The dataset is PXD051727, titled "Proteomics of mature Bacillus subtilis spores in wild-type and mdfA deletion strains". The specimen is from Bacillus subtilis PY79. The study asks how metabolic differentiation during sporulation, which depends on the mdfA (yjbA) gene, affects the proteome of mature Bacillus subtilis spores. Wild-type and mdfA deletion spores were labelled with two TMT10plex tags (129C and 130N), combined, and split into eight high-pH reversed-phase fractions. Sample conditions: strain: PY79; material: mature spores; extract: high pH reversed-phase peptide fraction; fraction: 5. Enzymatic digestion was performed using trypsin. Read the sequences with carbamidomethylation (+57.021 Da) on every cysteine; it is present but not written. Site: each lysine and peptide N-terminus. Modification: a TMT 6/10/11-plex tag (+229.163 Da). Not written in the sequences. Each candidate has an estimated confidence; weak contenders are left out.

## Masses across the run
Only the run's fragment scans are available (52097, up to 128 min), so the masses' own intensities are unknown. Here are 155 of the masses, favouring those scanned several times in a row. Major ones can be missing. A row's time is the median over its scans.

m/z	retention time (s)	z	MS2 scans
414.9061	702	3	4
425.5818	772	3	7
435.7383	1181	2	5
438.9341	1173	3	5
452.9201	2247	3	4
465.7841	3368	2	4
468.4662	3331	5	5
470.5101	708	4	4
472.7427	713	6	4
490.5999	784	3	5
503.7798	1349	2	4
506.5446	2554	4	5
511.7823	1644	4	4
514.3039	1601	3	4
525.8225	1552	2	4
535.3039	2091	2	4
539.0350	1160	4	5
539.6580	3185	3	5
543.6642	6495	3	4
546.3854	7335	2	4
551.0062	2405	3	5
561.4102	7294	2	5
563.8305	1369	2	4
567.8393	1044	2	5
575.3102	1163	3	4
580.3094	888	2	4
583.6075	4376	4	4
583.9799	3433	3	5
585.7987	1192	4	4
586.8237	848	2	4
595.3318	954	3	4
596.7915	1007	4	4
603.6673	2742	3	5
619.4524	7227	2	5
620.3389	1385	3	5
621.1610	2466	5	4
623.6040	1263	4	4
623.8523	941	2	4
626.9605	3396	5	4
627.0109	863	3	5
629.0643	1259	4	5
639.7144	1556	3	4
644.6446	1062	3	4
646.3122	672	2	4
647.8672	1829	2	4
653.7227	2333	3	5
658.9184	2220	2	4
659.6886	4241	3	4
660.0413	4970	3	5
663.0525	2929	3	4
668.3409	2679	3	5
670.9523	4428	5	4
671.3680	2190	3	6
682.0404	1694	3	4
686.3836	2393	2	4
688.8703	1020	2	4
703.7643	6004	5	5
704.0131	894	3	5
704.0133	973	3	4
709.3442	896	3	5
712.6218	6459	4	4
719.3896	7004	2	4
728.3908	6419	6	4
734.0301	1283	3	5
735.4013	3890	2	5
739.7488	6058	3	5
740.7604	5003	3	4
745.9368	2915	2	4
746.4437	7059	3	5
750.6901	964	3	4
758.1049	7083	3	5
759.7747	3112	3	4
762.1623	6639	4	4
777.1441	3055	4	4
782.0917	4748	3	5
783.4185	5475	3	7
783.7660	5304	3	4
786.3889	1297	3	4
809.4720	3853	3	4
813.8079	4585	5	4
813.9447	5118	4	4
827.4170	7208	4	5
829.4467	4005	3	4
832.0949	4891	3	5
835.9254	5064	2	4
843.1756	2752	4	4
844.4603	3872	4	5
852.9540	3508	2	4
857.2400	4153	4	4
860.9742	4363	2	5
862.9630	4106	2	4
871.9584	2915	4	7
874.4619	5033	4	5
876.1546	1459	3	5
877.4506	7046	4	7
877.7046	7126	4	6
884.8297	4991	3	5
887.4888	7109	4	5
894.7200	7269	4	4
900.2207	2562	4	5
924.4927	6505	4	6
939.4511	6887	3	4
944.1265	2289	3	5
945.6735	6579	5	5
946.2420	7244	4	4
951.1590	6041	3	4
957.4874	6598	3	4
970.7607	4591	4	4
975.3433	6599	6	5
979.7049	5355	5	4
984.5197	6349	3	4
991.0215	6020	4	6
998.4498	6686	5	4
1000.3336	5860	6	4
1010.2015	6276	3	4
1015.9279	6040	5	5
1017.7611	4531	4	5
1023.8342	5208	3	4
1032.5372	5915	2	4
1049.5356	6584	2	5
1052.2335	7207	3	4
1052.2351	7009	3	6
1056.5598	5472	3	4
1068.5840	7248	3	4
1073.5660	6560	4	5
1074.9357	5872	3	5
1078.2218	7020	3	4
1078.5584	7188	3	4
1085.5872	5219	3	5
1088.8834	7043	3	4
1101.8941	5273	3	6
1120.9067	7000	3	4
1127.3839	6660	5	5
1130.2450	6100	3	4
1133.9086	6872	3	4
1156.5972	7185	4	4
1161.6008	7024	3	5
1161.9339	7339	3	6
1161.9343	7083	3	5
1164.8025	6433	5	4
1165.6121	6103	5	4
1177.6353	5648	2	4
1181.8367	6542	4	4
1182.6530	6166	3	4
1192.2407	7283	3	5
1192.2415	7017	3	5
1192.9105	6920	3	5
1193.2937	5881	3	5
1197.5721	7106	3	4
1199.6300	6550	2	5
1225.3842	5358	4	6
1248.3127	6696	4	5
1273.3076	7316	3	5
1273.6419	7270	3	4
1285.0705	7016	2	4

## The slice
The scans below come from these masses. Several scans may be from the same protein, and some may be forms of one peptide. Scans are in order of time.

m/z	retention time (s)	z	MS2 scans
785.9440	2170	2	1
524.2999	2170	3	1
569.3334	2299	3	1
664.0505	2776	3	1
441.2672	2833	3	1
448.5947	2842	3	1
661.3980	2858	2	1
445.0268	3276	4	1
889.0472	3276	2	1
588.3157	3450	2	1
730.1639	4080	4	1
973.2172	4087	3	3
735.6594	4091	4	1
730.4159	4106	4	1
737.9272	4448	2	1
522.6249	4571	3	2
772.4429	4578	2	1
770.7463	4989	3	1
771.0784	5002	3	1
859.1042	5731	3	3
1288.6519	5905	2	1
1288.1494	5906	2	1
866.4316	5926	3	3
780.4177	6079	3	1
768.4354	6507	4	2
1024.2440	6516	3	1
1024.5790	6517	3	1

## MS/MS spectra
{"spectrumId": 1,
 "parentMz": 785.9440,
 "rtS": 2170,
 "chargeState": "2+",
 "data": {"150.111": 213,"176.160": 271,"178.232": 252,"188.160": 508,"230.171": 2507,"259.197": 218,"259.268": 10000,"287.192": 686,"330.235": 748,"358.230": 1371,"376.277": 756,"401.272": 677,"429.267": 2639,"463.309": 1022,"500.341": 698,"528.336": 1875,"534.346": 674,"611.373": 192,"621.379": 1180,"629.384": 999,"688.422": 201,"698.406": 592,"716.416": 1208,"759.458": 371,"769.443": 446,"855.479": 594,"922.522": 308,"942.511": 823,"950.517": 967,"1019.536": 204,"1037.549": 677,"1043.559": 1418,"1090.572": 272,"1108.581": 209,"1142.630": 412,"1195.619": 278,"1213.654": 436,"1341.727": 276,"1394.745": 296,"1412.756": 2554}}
Fragment annotation:
mz,ion
230.171,intact tag
259.197,a1
287.192,b1
330.235,a2
358.230,b2
376.277,y1
401.272,a3
429.267,b3
463.309,y2
500.341,a4
528.336,b4
534.346,y3
611.373,b5-H2O
621.379,y4
629.384,b5
688.422,a6
698.406,b6-H2O
716.416,b6
769.443,b7-H2O
855.479,y6
922.522,a8
942.511,y7
950.517,b8
1019.536,b9-H2O
1037.549,b9
1043.559,y8
1090.572,b10-H2O
1108.581,b10
1142.630,y9
1195.619,b11
Best match: GAAVTSAYSASK (secure)

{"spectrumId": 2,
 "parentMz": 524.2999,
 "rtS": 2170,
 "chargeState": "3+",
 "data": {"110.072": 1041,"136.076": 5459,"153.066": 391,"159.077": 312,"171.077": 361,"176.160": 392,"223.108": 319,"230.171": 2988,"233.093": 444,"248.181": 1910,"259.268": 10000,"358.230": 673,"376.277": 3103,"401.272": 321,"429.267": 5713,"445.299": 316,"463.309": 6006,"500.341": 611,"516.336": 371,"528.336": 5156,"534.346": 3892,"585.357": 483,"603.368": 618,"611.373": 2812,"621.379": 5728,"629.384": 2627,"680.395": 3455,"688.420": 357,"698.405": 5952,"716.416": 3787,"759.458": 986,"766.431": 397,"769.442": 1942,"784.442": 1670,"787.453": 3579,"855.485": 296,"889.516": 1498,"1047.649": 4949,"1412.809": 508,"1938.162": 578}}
The same neutral mass as scan 1, at another charge and at about the same time. Recurring here: that scan's b4, b5, b6, y1, y2, y3, y4 and y6.
Fragment annotation:
mz,ion
136.076,imm Y
159.077,internal SA
230.171,intact tag
358.230,b2
376.277,y1
401.272,a3
429.267,b3
445.299,y2-H2O
463.309,y2
500.341,a4
516.336,y3-H2O
528.336,b4
534.346,y3
603.368,y4-H2O
611.373,b5-H2O
621.379,y4
629.384,b5
688.420,a6
698.405,b6-H2O
716.416,b6
759.458,a7
766.431,y5-H2O
769.442,b7-H2O
784.442,y5
787.453,b7
855.485,y6
Best match: GAAVTSAYSASK (secure)

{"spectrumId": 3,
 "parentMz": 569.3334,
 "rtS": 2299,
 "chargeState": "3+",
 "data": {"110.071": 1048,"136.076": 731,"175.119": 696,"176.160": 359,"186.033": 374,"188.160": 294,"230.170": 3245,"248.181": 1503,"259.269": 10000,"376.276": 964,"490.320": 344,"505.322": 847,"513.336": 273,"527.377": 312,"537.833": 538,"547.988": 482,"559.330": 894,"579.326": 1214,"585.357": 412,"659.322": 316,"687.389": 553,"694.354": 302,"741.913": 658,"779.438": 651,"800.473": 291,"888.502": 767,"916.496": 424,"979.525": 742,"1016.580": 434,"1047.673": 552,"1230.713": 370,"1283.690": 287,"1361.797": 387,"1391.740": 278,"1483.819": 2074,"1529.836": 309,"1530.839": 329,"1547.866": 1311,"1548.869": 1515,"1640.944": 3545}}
Fragment annotation:
mz,ion
175.119,y1
230.170,intact tag
659.322,b4
1016.580,b5
1047.673,y7
1230.713,b7
1361.797,y10
Best match: DQADKITLTSR (probable)

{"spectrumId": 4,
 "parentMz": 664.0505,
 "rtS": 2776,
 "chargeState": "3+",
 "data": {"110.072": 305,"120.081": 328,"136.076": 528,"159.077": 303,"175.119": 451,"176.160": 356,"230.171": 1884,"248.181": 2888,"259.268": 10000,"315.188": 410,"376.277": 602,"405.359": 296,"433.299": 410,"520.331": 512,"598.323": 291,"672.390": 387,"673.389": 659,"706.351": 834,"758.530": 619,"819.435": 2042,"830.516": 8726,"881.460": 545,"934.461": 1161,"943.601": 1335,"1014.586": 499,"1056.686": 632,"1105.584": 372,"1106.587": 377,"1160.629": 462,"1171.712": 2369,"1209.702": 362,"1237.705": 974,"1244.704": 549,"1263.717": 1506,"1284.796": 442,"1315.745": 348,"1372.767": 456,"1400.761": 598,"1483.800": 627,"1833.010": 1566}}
Fragment annotation:
mz,ion
175.119,y1
230.171,intact tag
520.331,b6-NH3²⁺
706.351,y7
819.435,y8
830.516,b4
934.461,y9
943.601,b5
1056.686,b6
1160.629,y11
1171.712,b7
1284.796,b8
Best match: KAGDIIN(+0.98)ISSTAGQR (probable)

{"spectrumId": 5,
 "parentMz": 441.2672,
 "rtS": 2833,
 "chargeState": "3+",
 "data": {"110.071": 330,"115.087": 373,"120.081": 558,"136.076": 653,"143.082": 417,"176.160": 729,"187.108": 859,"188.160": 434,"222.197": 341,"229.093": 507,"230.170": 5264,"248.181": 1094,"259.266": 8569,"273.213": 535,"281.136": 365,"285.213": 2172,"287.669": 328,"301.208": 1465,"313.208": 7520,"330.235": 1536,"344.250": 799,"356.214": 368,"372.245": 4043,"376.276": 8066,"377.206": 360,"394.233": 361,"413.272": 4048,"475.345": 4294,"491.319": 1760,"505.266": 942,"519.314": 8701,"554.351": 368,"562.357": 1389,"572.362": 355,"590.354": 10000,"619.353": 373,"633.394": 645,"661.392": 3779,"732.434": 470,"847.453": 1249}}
Fragment annotation:
mz,ion
115.087,internal AA-CO
120.081,imm F
143.082,internal AA
230.170,intact tag
273.213,a1
301.208,b1
344.250,a2
372.245,b2
376.276,y1
475.345,y2
491.319,a3
519.314,b3
562.357,a4
572.362,y3-H2O
590.354,b4
633.394,a5
661.392,b5
847.453,b7
Best match: AAFAAADVK (secure)

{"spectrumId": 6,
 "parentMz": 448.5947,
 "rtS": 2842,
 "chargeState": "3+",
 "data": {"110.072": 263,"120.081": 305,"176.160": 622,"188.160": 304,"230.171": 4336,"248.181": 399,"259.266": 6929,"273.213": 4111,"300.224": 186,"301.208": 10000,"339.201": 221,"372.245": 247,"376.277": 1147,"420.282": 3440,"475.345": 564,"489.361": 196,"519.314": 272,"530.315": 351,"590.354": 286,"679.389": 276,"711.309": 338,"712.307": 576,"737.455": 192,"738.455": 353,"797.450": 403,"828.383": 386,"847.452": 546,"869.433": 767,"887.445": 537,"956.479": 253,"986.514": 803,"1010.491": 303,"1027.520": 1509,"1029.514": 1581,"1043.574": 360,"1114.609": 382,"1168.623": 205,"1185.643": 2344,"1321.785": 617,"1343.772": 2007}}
Relative to scan 5, the neutral mass is about 21.98 Da heavier. Shared peaks include scan 5's b1, b2, b3, b4, y1 and y2. Moved by the same mass: scan 5's b7 to 869.433.
Fragment annotation:
mz,ion
120.081,imm F
230.171,intact tag
273.213,a1
301.208,b1
372.245,b2
376.277,y1
475.345,y2
519.314,b3
590.354,b4
869.433,b7
1043.574,y8
1343.772,precursor
Best match: AAFAAADVK with a sodium ion in place of a proton (+21.982 Da); the site is not settled (probable)

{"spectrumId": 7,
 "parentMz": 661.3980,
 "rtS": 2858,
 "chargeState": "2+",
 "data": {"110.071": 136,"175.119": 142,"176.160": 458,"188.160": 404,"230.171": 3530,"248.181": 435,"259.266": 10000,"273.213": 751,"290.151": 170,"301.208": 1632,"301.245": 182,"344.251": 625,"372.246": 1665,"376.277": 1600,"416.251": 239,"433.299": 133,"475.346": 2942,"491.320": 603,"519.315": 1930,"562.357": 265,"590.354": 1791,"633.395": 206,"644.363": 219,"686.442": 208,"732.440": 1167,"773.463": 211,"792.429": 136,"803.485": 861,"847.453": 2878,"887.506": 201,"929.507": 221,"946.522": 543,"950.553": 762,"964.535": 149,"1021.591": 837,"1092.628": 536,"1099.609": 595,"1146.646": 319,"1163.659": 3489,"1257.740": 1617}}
The same neutral mass as scan 5, in a different charge state and at about the same time. Recurring here: scan 5's b1, b2, b3, b4, b7, y1 and y2.
Fragment annotation:
mz,ion
230.171,intact tag
273.213,a1
290.151,internal AFA
301.208,b1
344.251,a2
372.246,b2
376.277,y1
475.346,y2
491.320,a3
519.315,b3
562.357,a4
590.354,b4
803.485,y6
847.453,b7
946.522,b8
950.553,y7
1021.591,y8
Best match: AAFAAADVK (secure)

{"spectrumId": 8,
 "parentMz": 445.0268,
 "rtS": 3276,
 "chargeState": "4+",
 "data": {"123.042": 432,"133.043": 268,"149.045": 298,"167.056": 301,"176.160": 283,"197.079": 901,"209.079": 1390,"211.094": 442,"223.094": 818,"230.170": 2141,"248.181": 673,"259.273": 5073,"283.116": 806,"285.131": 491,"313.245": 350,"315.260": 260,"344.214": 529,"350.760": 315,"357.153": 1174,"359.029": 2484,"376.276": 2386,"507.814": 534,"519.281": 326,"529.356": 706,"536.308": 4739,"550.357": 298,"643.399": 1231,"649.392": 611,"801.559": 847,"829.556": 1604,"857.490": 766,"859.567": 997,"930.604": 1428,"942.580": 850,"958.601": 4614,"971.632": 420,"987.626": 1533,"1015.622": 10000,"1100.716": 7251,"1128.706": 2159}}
Fragment annotation:
mz,ion
133.043,imm C(cam)
230.170,intact tag
315.260,a1
350.760,b2²⁺
376.276,y1
519.281,y2-NH3
536.308,y2
649.392,y3
801.559,a3
829.556,b3
930.604,a4
958.601,b4
987.626,a5
1015.622,b5
1100.716,a6
1128.706,b6
Best match: LKEEGLLCK (secure)

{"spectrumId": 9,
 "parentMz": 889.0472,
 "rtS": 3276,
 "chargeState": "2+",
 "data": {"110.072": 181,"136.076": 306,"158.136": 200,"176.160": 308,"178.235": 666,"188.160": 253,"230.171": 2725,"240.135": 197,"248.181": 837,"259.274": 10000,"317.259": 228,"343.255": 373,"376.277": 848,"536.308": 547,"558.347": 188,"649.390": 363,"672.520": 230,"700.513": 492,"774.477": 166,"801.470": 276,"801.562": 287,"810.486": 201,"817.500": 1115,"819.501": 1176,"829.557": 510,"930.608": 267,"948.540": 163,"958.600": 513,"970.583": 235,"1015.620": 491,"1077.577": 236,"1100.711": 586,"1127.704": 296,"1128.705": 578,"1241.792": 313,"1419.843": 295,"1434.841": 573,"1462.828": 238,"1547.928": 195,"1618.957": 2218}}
Same neutral mass as scan 8, in a different charge state and at about the same time. Shared peaks include scan 8's b3, b4, b5, b6, y1, y2 and y3.
Fragment annotation:
mz,ion
230.171,intact tag
343.255,b1
376.277,y1
536.308,y2
649.390,y3
672.520,a2
700.513,b2
801.562,a3
819.501,y5
829.557,b3
930.608,a4
948.540,y6
958.600,b4
1015.620,b5
1077.577,y7
1100.711,a6
1128.705,b6
1241.792,b7
1434.841,y8
Best match: LKEEGLLCK (secure)

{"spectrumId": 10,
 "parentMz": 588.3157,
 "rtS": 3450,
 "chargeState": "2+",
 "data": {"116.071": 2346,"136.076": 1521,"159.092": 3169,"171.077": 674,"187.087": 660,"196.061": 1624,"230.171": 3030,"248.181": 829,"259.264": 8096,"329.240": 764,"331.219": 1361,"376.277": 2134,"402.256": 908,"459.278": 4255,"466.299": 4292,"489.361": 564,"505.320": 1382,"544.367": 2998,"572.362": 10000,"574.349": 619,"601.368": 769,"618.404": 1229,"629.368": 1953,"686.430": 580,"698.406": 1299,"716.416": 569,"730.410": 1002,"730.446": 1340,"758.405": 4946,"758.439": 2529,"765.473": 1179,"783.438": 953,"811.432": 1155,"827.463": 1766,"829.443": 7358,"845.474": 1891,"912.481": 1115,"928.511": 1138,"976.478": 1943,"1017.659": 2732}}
Fragment annotation:
mz,ion
116.071,y1
159.092,imm W
230.171,intact tag
331.219,b1
402.256,b2
459.278,b3
544.367,a4
572.362,b4
730.446,a5
758.439,b5
827.463,b6-H2O
845.474,b6
928.511,b7-H2O
Best match: TAGLWSTNP (secure)

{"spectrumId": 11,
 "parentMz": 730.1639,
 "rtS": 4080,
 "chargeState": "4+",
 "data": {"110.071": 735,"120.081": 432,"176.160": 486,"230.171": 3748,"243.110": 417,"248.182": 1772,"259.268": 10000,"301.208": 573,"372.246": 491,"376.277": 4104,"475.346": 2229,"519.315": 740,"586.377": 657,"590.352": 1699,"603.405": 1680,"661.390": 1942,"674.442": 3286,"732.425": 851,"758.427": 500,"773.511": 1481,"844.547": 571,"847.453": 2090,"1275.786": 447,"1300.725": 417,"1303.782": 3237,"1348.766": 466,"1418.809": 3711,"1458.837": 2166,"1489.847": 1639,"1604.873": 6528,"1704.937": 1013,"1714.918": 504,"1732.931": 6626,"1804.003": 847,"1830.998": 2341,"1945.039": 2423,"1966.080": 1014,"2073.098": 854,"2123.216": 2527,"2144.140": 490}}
Relative to scan 7, this peptide measures about 1595.85 Da heavier. Shared peaks include scan 7's b1, b2, b3, b4, b7, y1 and y2.
Fragment annotation:
mz,ion
120.081,imm F
230.171,intact tag
243.110,internal NQ
301.208,b1
372.246,b2
376.277,y1
475.346,y2
519.315,b3
586.377,y3-NH3
590.352,b4
603.405,y3
661.390,b5
674.442,y4
732.425,b6
773.511,y5
844.547,y6
847.453,b7
1275.786,a9
1303.782,b9
1418.809,b10
1489.847,b11
1604.873,b12
1704.937,a13
1714.918,b13-H2O
1732.931,b13
Best match: AAFAAADVKDADQVNQAVAQVK (secure)

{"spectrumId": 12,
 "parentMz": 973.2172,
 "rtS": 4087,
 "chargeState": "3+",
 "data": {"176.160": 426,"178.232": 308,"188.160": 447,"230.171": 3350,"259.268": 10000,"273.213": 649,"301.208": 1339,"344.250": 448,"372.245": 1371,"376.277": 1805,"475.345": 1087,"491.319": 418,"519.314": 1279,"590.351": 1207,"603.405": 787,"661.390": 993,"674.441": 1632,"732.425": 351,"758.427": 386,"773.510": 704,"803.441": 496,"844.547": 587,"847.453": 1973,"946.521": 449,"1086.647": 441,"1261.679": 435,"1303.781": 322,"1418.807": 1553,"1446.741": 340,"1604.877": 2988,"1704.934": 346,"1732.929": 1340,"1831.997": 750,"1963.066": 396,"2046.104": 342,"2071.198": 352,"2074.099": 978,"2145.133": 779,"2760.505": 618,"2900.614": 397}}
Same neutral mass as scan 11, in a different charge state and at about the same time. Recurring here: that scan's b12, b13, y1, y2, y3, y4, y5 and y6.
Fragment annotation:
mz,ion
230.171,intact tag
273.213,a1
301.208,b1
344.250,a2
372.245,b2
376.277,y1
475.345,y2
491.319,a3
519.314,b3
590.351,b4
603.405,y3
661.390,b5
674.441,y4
732.425,b6
773.510,y5
844.547,y6
847.453,b7
946.521,b8
1086.647,y8
1303.781,b9
1418.807,b10
1604.877,b12
1704.934,a13
1732.929,b13
1831.997,b14
2046.104,a16
2071.198,y15
2074.099,b16
2145.133,b17
Best match: AAFAAADVKDADQVNQAVAQVK (secure)

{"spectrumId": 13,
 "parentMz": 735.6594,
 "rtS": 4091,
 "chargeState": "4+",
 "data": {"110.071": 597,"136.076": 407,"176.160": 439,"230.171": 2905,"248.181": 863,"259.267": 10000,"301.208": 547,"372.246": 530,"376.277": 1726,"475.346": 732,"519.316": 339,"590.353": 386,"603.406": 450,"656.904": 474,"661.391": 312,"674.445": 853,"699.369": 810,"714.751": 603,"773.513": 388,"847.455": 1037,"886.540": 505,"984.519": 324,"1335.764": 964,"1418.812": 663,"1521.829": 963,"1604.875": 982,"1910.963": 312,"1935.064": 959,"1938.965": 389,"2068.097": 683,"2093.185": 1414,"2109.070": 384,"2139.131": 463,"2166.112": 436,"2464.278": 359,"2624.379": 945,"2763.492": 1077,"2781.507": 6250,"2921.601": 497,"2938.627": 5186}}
Fragment annotation: no ion series assigned
Best match: none found

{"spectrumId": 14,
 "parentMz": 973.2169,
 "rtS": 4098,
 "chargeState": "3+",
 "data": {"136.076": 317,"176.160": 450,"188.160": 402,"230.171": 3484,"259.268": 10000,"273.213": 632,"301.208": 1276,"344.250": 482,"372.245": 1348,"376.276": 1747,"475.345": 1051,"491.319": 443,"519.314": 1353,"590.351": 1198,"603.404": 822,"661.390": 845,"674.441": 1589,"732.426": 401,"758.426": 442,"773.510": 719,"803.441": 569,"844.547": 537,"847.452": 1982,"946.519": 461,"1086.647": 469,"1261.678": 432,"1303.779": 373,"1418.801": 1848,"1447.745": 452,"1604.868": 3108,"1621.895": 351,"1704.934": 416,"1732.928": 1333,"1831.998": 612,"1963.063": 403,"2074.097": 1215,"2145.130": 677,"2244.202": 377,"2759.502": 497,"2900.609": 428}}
Same precursor as scan 12 and at about the same time. Recurring here: scan 12's b17, y1, y2, y3, y4, y5, y6 and y8.
Fragment annotation:
mz,ion
230.171,intact tag
273.213,a1
301.208,b1
344.250,a2
372.245,b2
376.276,y1
475.345,y2
491.319,a3
519.314,b3
590.351,b4
603.404,y3
661.390,b5
674.441,y4
732.426,b6
773.510,y5
844.547,y6
847.452,b7
946.519,b8
1086.647,y8
1303.779,b9
1418.801,b10
1604.868,b12
1704.934,a13
1732.928,b13
1831.998,b14
2074.097,b16
2145.130,b17
2244.202,b18
Best match: AAFAAADVKDADQVNQAVAQVK (secure)

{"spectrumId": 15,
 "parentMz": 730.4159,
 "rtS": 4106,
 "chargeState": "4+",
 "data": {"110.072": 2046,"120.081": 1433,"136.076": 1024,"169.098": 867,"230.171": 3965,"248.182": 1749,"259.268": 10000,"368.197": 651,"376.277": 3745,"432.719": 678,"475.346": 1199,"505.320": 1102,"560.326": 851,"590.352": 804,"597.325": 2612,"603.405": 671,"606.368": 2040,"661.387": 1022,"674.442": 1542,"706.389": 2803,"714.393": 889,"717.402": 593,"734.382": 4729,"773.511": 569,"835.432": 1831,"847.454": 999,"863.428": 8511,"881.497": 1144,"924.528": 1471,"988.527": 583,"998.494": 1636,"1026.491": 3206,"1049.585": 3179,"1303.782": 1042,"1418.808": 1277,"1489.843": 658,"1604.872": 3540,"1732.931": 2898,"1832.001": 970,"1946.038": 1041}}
Fragment annotation:
mz,ion
120.081,imm F
230.171,intact tag
376.277,y1
475.346,y2
590.352,b4
603.405,y3
661.387,b5
674.442,y4
706.389,y11-NH3²⁺
773.511,y5
847.454,b7
1303.782,b9
1418.808,b10
1489.843,b11
1604.872,b12
1732.931,b13
1832.001,b14
1946.038,b15
Best match: AAFAAADVKDADQVNQAVAQVK as its M+1 isotope (secure)

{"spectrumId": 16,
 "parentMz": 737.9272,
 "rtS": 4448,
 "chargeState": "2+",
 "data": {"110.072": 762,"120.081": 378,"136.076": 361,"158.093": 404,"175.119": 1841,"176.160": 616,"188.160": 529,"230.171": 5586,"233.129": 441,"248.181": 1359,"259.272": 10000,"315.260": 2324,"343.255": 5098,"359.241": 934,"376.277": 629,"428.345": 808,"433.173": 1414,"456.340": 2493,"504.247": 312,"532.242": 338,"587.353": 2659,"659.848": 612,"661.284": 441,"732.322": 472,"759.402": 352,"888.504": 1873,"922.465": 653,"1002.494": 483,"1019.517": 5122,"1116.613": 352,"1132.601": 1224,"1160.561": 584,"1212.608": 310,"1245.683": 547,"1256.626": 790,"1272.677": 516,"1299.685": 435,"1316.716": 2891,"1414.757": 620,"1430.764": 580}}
Fragment annotation:
mz,ion
136.076,imm Y
158.093,y1-NH3
175.119,y1
230.171,intact tag
315.260,a1
343.255,b1
359.241,y3
428.345,a2
433.173,internal PYGD
456.340,b2
532.242,internal PYGDV
587.353,y5
661.284,internal PYGDVE
759.402,y7
888.504,b6
922.465,y8
1002.494,y9-NH3
1019.517,y9
1116.613,b8
1132.601,y10
Best match: LIPYGDVEALR (secure)

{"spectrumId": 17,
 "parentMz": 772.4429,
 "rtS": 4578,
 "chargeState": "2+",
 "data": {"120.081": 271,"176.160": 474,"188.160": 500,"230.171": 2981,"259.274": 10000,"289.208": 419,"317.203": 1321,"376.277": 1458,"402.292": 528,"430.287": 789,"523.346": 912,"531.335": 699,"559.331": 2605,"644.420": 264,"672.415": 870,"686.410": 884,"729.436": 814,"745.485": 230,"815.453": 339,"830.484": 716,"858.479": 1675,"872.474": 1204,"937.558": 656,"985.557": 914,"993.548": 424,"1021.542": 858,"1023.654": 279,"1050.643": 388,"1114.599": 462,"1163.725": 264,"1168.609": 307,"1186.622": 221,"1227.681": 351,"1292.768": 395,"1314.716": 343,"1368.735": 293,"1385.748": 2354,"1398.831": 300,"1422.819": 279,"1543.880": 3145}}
Fragment annotation:
mz,ion
120.081,imm F
230.171,intact tag
289.208,a1
317.203,b1
376.277,y1
402.292,a2
430.287,b2
523.346,y2
531.335,a3
559.331,b3
644.420,a4
672.415,b4
686.410,y3
729.436,b5
815.453,y4
830.484,a6
858.479,b6
872.474,y5
985.557,y6
993.548,a7
1021.542,b7
1114.599,y7
1168.609,b8
1227.681,y8
1543.880,precursor
Best match: SLELGEYFK (secure)

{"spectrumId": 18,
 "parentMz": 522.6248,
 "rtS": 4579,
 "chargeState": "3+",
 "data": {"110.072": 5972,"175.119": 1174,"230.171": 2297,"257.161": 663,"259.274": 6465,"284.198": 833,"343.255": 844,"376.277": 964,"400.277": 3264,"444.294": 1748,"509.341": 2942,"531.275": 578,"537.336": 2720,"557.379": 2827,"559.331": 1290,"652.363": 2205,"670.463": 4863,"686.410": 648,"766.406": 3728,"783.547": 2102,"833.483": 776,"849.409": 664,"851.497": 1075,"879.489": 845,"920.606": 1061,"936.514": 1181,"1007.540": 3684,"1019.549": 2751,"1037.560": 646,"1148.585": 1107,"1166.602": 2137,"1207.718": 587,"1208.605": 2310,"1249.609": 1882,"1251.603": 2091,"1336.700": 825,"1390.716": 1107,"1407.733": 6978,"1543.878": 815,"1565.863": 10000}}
Fragment annotation: no ion series assigned
Best match: no reliable match

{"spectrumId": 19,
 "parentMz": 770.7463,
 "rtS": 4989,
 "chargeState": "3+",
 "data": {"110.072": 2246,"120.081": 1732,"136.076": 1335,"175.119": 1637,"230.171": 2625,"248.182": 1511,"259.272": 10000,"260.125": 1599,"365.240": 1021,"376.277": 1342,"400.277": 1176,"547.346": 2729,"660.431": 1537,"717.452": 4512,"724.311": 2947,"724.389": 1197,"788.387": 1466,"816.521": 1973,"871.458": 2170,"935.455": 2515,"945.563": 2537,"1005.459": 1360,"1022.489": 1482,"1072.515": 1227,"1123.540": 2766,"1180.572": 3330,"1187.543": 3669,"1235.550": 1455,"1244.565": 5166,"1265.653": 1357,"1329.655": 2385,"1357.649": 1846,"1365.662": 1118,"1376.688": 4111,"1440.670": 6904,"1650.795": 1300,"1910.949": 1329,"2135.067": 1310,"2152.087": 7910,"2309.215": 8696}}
Fragment annotation:
mz,ion
120.081,imm F
136.076,imm Y
175.119,y1
230.171,intact tag
400.277,b2
547.346,b3
660.431,b4
717.452,b5
724.311,y5
788.387,y13-H2O²⁺
816.521,b6
945.563,b7
1005.459,y8-NH3
1022.489,y8
1235.550,y10-NH3
1365.662,y11
1650.795,y14
1910.949,y16
Best match: GLFIGVELTEAARPYCER (probable)

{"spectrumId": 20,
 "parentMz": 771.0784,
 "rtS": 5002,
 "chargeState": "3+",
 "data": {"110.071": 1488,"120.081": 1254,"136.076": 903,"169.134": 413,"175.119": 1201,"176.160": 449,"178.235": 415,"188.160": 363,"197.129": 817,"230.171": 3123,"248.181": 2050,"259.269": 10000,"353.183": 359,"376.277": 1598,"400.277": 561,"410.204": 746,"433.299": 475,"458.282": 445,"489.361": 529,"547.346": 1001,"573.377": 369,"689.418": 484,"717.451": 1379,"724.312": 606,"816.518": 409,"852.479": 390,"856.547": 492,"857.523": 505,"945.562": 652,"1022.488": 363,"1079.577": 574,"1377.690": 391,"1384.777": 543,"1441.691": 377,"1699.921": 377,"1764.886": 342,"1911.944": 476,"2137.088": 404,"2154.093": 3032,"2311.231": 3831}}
Fragment annotation:
mz,ion
120.081,imm F
136.076,imm Y
175.119,y1
230.171,intact tag
400.277,b2
547.346,b3
717.451,b5
724.312,y5
816.518,b6
945.562,b7
1022.488,y8
Best match: GLFIGVELTEAARPYCER as its M+1 isotope (probable)

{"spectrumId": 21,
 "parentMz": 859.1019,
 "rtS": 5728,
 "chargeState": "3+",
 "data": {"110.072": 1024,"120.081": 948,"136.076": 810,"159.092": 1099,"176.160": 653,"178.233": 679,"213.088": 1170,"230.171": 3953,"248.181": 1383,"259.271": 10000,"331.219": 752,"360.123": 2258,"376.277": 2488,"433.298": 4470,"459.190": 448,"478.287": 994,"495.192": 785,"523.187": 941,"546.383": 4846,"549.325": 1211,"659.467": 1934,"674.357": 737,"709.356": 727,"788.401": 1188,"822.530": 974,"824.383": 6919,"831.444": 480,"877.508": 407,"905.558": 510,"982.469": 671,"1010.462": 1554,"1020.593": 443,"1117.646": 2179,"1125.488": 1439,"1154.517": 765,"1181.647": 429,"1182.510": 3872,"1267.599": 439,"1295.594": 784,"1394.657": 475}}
Fragment annotation:
mz,ion
120.081,imm F
136.076,imm Y
159.092,imm W
213.088,internal PD
230.171,intact tag
331.219,b1
360.123,internal PDM(+15.99)
376.277,y1
433.298,y2
459.190,internal VPDM(+15.99)
478.287,b2
523.187,internal PDM(+15.99)Y
546.383,y3
549.325,b3
659.467,y4
709.356,b4
822.530,y5
824.383,b5
982.469,a6
1010.462,b6
1020.593,y7-CH4SO
1117.646,y8-CH4SO
1125.488,b7
1154.517,a8
1181.647,y8
1182.510,b8
1267.599,a9
1295.594,b9
1394.657,b10
Best match: TFACDWDGIVPDM(+15.99)YILGK (secure)

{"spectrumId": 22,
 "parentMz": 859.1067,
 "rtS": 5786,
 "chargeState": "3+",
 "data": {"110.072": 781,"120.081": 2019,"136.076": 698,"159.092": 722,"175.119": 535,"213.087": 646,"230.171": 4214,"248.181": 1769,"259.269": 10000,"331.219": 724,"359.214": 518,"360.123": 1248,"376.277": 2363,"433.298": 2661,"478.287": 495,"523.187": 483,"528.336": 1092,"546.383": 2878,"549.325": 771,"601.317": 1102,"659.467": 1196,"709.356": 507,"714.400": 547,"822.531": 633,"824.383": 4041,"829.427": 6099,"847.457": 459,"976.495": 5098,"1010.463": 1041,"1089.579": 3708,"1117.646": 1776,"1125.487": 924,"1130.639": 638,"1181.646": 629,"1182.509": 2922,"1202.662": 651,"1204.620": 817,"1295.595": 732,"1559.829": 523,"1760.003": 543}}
Same precursor as scan 21. Shared peaks include scan 21's b8, b9, y1, y2, y3, y4, y5 and y8.
Fragment annotation:
mz,ion
120.081,imm F
136.076,imm Y
159.092,imm W
230.171,intact tag
331.219,b1
360.123,internal PDM(+15.99)
376.277,y1
433.298,y2
478.287,b2
523.187,internal PDM(+15.99)Y
546.383,y3
549.325,b3
659.467,y4
709.356,b4
822.531,y5
824.383,b5
1010.463,b6
1117.646,y8-CH4SO
1125.487,b7
1181.646,y8
1182.509,b8
1295.595,b9
Best match: TFACDWDGIVPDM(+15.99)YILGK (secure)

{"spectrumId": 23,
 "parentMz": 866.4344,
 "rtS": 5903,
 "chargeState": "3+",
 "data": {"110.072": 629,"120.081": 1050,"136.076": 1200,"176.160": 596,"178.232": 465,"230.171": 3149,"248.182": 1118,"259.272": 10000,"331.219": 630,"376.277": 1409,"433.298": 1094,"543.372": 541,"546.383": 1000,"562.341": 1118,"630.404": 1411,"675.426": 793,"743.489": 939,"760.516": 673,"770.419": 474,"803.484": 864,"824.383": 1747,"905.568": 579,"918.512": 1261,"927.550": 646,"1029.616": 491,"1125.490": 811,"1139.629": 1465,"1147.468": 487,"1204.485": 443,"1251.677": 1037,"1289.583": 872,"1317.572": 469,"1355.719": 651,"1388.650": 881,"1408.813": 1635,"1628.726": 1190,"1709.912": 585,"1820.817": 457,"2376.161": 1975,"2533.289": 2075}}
Relative to scan 22, the neutral mass is about 21.98 Da heavier. Recurring here: that scan's b1, b5, y1, y2 and y3. Shifted by that mass: that scan's b7 to 1147.468, b8 to 1204.485, b9 to 1317.572.
Fragment annotation:
mz,ion
120.081,imm F
136.076,imm Y
230.171,intact tag
331.219,b1
376.277,y1
433.298,y2
546.383,y3
824.383,b5
905.568,y6-CH4SO
1147.468,b7
1204.485,b8
1289.583,a9
1317.572,b9
1628.726,b12
1709.912,y13-CH4SO
Best match: TFACDWDGIVPDM(+15.99)YILGK + a sodium ion in place of a proton (+21.982 Da) (site open) (probable)

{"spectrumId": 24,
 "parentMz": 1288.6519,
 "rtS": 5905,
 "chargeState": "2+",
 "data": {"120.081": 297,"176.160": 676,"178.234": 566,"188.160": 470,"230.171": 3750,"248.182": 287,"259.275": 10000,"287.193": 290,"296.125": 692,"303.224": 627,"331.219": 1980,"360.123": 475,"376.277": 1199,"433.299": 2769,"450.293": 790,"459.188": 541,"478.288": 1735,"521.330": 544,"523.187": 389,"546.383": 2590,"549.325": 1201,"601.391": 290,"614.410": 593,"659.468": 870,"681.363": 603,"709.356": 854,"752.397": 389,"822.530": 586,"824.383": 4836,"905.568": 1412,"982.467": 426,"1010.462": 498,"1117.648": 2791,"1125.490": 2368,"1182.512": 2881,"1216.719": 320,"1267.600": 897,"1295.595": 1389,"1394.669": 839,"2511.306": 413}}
Fragment annotation:
mz,ion
120.081,imm F
230.171,intact tag
303.224,a1
331.219,b1
360.123,internal PDM(+15.99)
376.277,y1
433.299,y2
450.293,a2
478.288,b2
521.330,a3
523.187,internal PDM(+15.99)Y
546.383,y3
549.325,b3
659.468,y4
681.363,a4
709.356,b4
822.530,y5
824.383,b5
905.568,y6-CH4SO
982.467,a6
1010.462,b6
1117.648,y8-CH4SO
1125.490,b7
1182.512,b8
1216.719,y9-CH4SO
1267.600,a9
1295.595,b9
1394.669,b10
Best match: TFACDWDGIVPDM(+15.99)YILGK as its M+1 isotope (secure)

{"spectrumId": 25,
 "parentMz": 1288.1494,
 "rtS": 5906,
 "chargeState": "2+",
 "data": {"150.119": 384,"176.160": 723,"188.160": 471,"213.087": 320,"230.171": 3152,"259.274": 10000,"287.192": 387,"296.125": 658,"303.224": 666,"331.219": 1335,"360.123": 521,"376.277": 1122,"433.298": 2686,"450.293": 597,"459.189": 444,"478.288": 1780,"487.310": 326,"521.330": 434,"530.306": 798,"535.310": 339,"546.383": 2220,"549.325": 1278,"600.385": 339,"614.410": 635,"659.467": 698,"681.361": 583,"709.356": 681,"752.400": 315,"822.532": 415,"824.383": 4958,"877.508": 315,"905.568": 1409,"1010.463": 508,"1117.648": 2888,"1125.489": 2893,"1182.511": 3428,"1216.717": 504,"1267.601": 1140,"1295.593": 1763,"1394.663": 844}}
The same neutral mass as scan 21, in a different charge state, but 3 min later. Shared peaks include that scan's b8, b9, b10, y1, y2, y3, y4 and y5.
Fragment annotation:
mz,ion
213.087,internal PD
230.171,intact tag
303.224,a1
331.219,b1
360.123,internal PDM(+15.99)
376.277,y1
433.298,y2
450.293,a2
459.189,internal VPDM(+15.99)
478.288,b2
521.330,a3
546.383,y3
549.325,b3
659.467,y4
681.361,a4
709.356,b4
822.532,y5
824.383,b5
905.568,y6-CH4SO
1010.463,b6
1117.648,y8-CH4SO
1125.489,b7
1182.511,b8
1216.717,y9-CH4SO
1267.601,a9
1295.593,b9
1394.663,b10
Best match: TFACDWDGIVPDM(+15.99)YILGK (secure)

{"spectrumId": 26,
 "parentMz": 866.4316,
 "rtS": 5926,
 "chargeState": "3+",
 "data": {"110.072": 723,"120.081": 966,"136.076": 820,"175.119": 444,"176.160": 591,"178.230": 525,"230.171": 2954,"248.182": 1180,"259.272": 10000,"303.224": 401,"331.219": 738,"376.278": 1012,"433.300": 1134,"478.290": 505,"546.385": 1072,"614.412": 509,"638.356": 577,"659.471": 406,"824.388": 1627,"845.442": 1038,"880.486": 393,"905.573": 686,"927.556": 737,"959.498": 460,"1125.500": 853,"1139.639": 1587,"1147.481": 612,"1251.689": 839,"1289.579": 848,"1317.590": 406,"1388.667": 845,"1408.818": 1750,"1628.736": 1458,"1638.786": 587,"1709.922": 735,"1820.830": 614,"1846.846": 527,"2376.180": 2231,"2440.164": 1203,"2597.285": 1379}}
The same precursor as scan 23 and at about the same time. Shared peaks include scan 23's b1, b5, b7, b9, b12, y1, y2 and y3.
Fragment annotation:
mz,ion
120.081,imm F
136.076,imm Y
230.171,intact tag
303.224,a1
331.219,b1
376.278,y1
433.300,y2
478.290,b2
546.385,y3
659.471,y4
824.388,b5
905.573,y6-CH4SO
1147.481,b7
1317.590,b9
1628.736,b12
1709.922,y13-CH4SO
2597.285,precursor
Best match: TFACDWDGIVPDM(+15.99)YILGK + a sodium ion in place of a proton (+21.982 Da) (site open) (probable)

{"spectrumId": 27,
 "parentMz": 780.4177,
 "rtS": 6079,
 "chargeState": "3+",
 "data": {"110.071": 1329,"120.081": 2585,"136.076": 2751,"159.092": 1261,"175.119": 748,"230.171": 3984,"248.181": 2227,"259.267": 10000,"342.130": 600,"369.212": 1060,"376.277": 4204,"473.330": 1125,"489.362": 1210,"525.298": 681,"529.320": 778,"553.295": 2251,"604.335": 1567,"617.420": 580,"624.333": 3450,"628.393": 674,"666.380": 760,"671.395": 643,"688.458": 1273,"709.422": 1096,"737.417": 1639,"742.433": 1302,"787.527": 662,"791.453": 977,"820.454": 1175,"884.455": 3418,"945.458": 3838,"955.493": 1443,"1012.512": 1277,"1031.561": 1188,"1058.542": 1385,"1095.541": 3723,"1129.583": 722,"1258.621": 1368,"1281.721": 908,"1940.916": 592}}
Fragment annotation:
mz,ion
136.076,imm Y
230.171,intact tag
342.130,internal PED
376.277,y1
489.362,y2
604.335,b3
617.420,y3
688.458,y4
787.527,y5
945.458,b6
1058.542,b7
1129.583,b8
1258.621,b9
1281.721,y9
Best match: VM(+15.99)QPEDLAEYMVAQLK (secure)

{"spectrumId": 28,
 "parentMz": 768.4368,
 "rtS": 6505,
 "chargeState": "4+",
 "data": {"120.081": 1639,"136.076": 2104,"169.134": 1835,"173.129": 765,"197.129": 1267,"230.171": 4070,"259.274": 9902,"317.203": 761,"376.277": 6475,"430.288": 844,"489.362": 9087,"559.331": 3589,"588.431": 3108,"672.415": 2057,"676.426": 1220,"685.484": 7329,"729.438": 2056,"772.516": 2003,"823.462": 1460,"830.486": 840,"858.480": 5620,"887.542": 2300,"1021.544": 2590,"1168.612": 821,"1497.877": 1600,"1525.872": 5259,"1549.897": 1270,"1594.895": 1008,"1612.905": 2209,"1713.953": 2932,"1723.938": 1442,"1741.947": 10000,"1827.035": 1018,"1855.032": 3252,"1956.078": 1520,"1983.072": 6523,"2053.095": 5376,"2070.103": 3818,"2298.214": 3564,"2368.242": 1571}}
Relative to scan 17, this peptide measures about 1526.85 Da heavier. The peaks in common include scan 17's b2, b3, b4, b5, b6, b7, b8 and y1.
Fragment annotation:
mz,ion
120.081,imm F
136.076,imm Y
169.134,internal PV-CO
197.129,internal PV
230.171,intact tag
317.203,b1
376.277,y1
430.288,b2
489.362,y2
559.331,b3
588.431,y3
672.415,b4
685.484,y4
729.438,b5
772.516,y5
830.486,a6
858.480,b6
887.542,y6
1021.544,b7
1168.612,b8
1497.877,a9
1525.872,b9
1594.895,b10-H2O
1612.905,b10
1713.953,a11
1723.938,b11-H2O
1741.947,b11
1827.035,a12
1855.032,b12
2053.095,b14-H2O
2368.242,b17-H2O
Best match: SLELGEYFKSELESIDSPVIK (secure)

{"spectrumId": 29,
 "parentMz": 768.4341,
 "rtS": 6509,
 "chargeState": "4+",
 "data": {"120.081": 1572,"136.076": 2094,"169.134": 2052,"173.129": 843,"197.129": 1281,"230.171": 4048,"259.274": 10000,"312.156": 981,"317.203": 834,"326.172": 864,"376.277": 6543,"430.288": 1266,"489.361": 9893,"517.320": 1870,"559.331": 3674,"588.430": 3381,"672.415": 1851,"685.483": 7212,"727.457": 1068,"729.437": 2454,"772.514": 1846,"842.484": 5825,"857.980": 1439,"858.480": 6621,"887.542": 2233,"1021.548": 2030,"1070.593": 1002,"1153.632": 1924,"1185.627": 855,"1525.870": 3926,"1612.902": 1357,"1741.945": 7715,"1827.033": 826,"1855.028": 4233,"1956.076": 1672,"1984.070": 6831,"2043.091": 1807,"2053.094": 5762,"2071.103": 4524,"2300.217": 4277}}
The same precursor as scan 28 and at about the same time. Shared peaks include scan 28's b11, b12, y1, y2, y3, y4, y5 and y6.
Fragment annotation:
mz,ion
120.081,imm F
136.076,imm Y
169.134,internal PV-CO
197.129,internal PV
230.171,intact tag
317.203,b1
376.277,y1
430.288,b2
489.361,y2
559.331,b3
588.430,y3
672.415,b4
685.483,y4
729.437,b5
772.514,y5
858.480,b6
887.542,y6
1021.548,b7
1525.870,b9
1612.902,b10
1741.945,b11
1827.033,a12
1855.028,b12
1956.076,a13
1984.070,b13
2053.094,b14-H2O
2071.103,b14
Best match: SLELGEYFKSELESIDSPVIK (secure)

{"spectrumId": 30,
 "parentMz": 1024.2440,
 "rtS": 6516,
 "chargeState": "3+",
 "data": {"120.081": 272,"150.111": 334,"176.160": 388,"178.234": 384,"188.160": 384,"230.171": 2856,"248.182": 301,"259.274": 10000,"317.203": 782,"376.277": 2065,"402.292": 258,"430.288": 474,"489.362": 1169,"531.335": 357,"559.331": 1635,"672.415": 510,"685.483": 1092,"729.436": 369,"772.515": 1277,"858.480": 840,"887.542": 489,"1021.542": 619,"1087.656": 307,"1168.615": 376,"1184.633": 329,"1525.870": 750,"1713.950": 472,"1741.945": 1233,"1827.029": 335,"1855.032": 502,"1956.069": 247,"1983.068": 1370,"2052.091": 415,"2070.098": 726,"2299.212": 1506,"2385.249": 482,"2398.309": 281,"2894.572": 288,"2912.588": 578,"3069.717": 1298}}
The same neutral mass as scan 29, at another charge and at about the same time. The peaks in common include scan 29's b9, b11, b12, y1, y2, y4, y5 and y6.
Fragment annotation:
mz,ion
120.081,imm F
230.171,intact tag
317.203,b1
376.277,y1
402.292,a2
430.288,b2
489.362,y2
531.335,a3
559.331,b3
672.415,b4
685.483,y4
729.436,b5
772.515,y5
858.480,b6
887.542,y6
1021.542,b7
1087.656,y8
1168.615,b8
1184.633,b17-H2O²⁺
1525.870,b9
1713.950,a11
1741.945,b11
1827.029,a12
1855.032,b12
2299.212,b16
Best match: SLELGEYFKSELESIDSPVIK (secure)

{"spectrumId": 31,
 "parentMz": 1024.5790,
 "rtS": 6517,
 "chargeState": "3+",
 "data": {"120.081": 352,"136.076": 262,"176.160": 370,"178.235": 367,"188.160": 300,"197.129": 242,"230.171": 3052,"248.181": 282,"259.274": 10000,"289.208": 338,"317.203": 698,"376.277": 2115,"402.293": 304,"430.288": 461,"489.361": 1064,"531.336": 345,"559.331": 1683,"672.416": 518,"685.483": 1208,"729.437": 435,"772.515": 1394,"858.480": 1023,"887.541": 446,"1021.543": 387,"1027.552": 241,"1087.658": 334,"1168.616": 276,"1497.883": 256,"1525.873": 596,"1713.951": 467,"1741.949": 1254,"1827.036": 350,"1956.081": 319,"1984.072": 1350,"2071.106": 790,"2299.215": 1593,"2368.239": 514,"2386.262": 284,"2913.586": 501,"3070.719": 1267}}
Fragment annotation:
mz,ion
120.081,imm F
136.076,imm Y
197.129,internal PV
230.171,intact tag
289.208,a1
317.203,b1
376.277,y1
402.293,a2
430.288,b2
489.361,y2
531.336,a3
559.331,b3
672.416,b4
685.483,y4
729.437,b5
772.515,y5
858.480,b6
887.541,y6
1021.543,b7
1027.552,b14-NH3²⁺
1087.658,y8
1168.616,b8
1497.883,a9
1525.873,b9
1713.951,a11
1741.949,b11
1956.081,a13
1984.072,b13
2071.106,b14
2299.215,b16
2368.239,b17-H2O
2386.262,b17
3070.719,precursor
Best match: SLELGEYFKSELESIDSPVIK as its M+1 isotope (secure)

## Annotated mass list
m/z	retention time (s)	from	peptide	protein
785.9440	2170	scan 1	GAAVTSAYSASK	yoxD
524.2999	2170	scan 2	GAAVTSAYSASK	yoxD
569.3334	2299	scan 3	DQADKITLTSR	rocD
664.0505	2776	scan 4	KAGDIIN(+0.98)ISSTAGQR	yoxD
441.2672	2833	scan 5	AAFAAADVK	yoxD
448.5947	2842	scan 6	AAFAAADVK and a sodium ion in place of a proton (+21.982 Da), position not fixed by the fragments	yoxD
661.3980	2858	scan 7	AAFAAADVK	yoxD
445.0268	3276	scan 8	LKEEGLLCK	rocD
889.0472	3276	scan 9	LKEEGLLCK	rocD
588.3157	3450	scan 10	TAGLWSTNP	yoxD
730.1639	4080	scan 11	AAFAAADVKDADQVNQAVAQVK	yoxD
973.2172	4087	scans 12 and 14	AAFAAADVKDADQVNQAVAQVK	yoxD
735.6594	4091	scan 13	no label	-
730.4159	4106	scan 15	AAFAAADVKDADQVNQAVAQVK as its M+1 isotope	yoxD
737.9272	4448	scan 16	LIPYGDVEALR	rocD
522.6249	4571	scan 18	no label	-
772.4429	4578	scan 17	SLELGEYFK	rocD
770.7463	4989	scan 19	GLFIGVELTEAARPYCER	rocD
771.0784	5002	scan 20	GLFIGVELTEAARPYCER as its M+1 isotope	rocD
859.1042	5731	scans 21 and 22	TFACDWDGIVPDM(+15.99)YILGK	rocD
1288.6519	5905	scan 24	TFACDWDGIVPDM(+15.99)YILGK as its M+1 isotope	rocD
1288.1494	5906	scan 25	TFACDWDGIVPDM(+15.99)YILGK	rocD
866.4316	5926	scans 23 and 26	TFACDWDGIVPDM(+15.99)YILGK with a sodium ion in place of a proton (+21.982 Da) (unlocalised)	rocD
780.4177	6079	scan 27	VM(+15.99)QPEDLAEYMVAQLK	yoxD
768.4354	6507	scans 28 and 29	SLELGEYFKSELESIDSPVIK	rocD
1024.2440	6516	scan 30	SLELGEYFKSELESIDSPVIK	rocD
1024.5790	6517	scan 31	SLELGEYFKSELESIDSPVIK as its M+1 isotope	rocD

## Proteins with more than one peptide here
- Scans 1, 2, 4, 5, 6, 7, 10, 11, 12, 14, 15 and 27: 6 peptides of Uncharacterized oxidoreductase YoxD (yoxD, P14802). These scans cover residues 57-78, 133-159, 206-221 and 230-238 of its 238 residues.
- Scans 3, 8, 9, 16, 17, 19, 20, 21, 22, 23, 24, 25, 26, 28, 29, 30 and 31: 7 peptides of Ornithine aminotransferase (rocD, P38021). These scans cover residues 70-80, 173-183, 241-258, 315-335 and 341-367 of its 401 residues.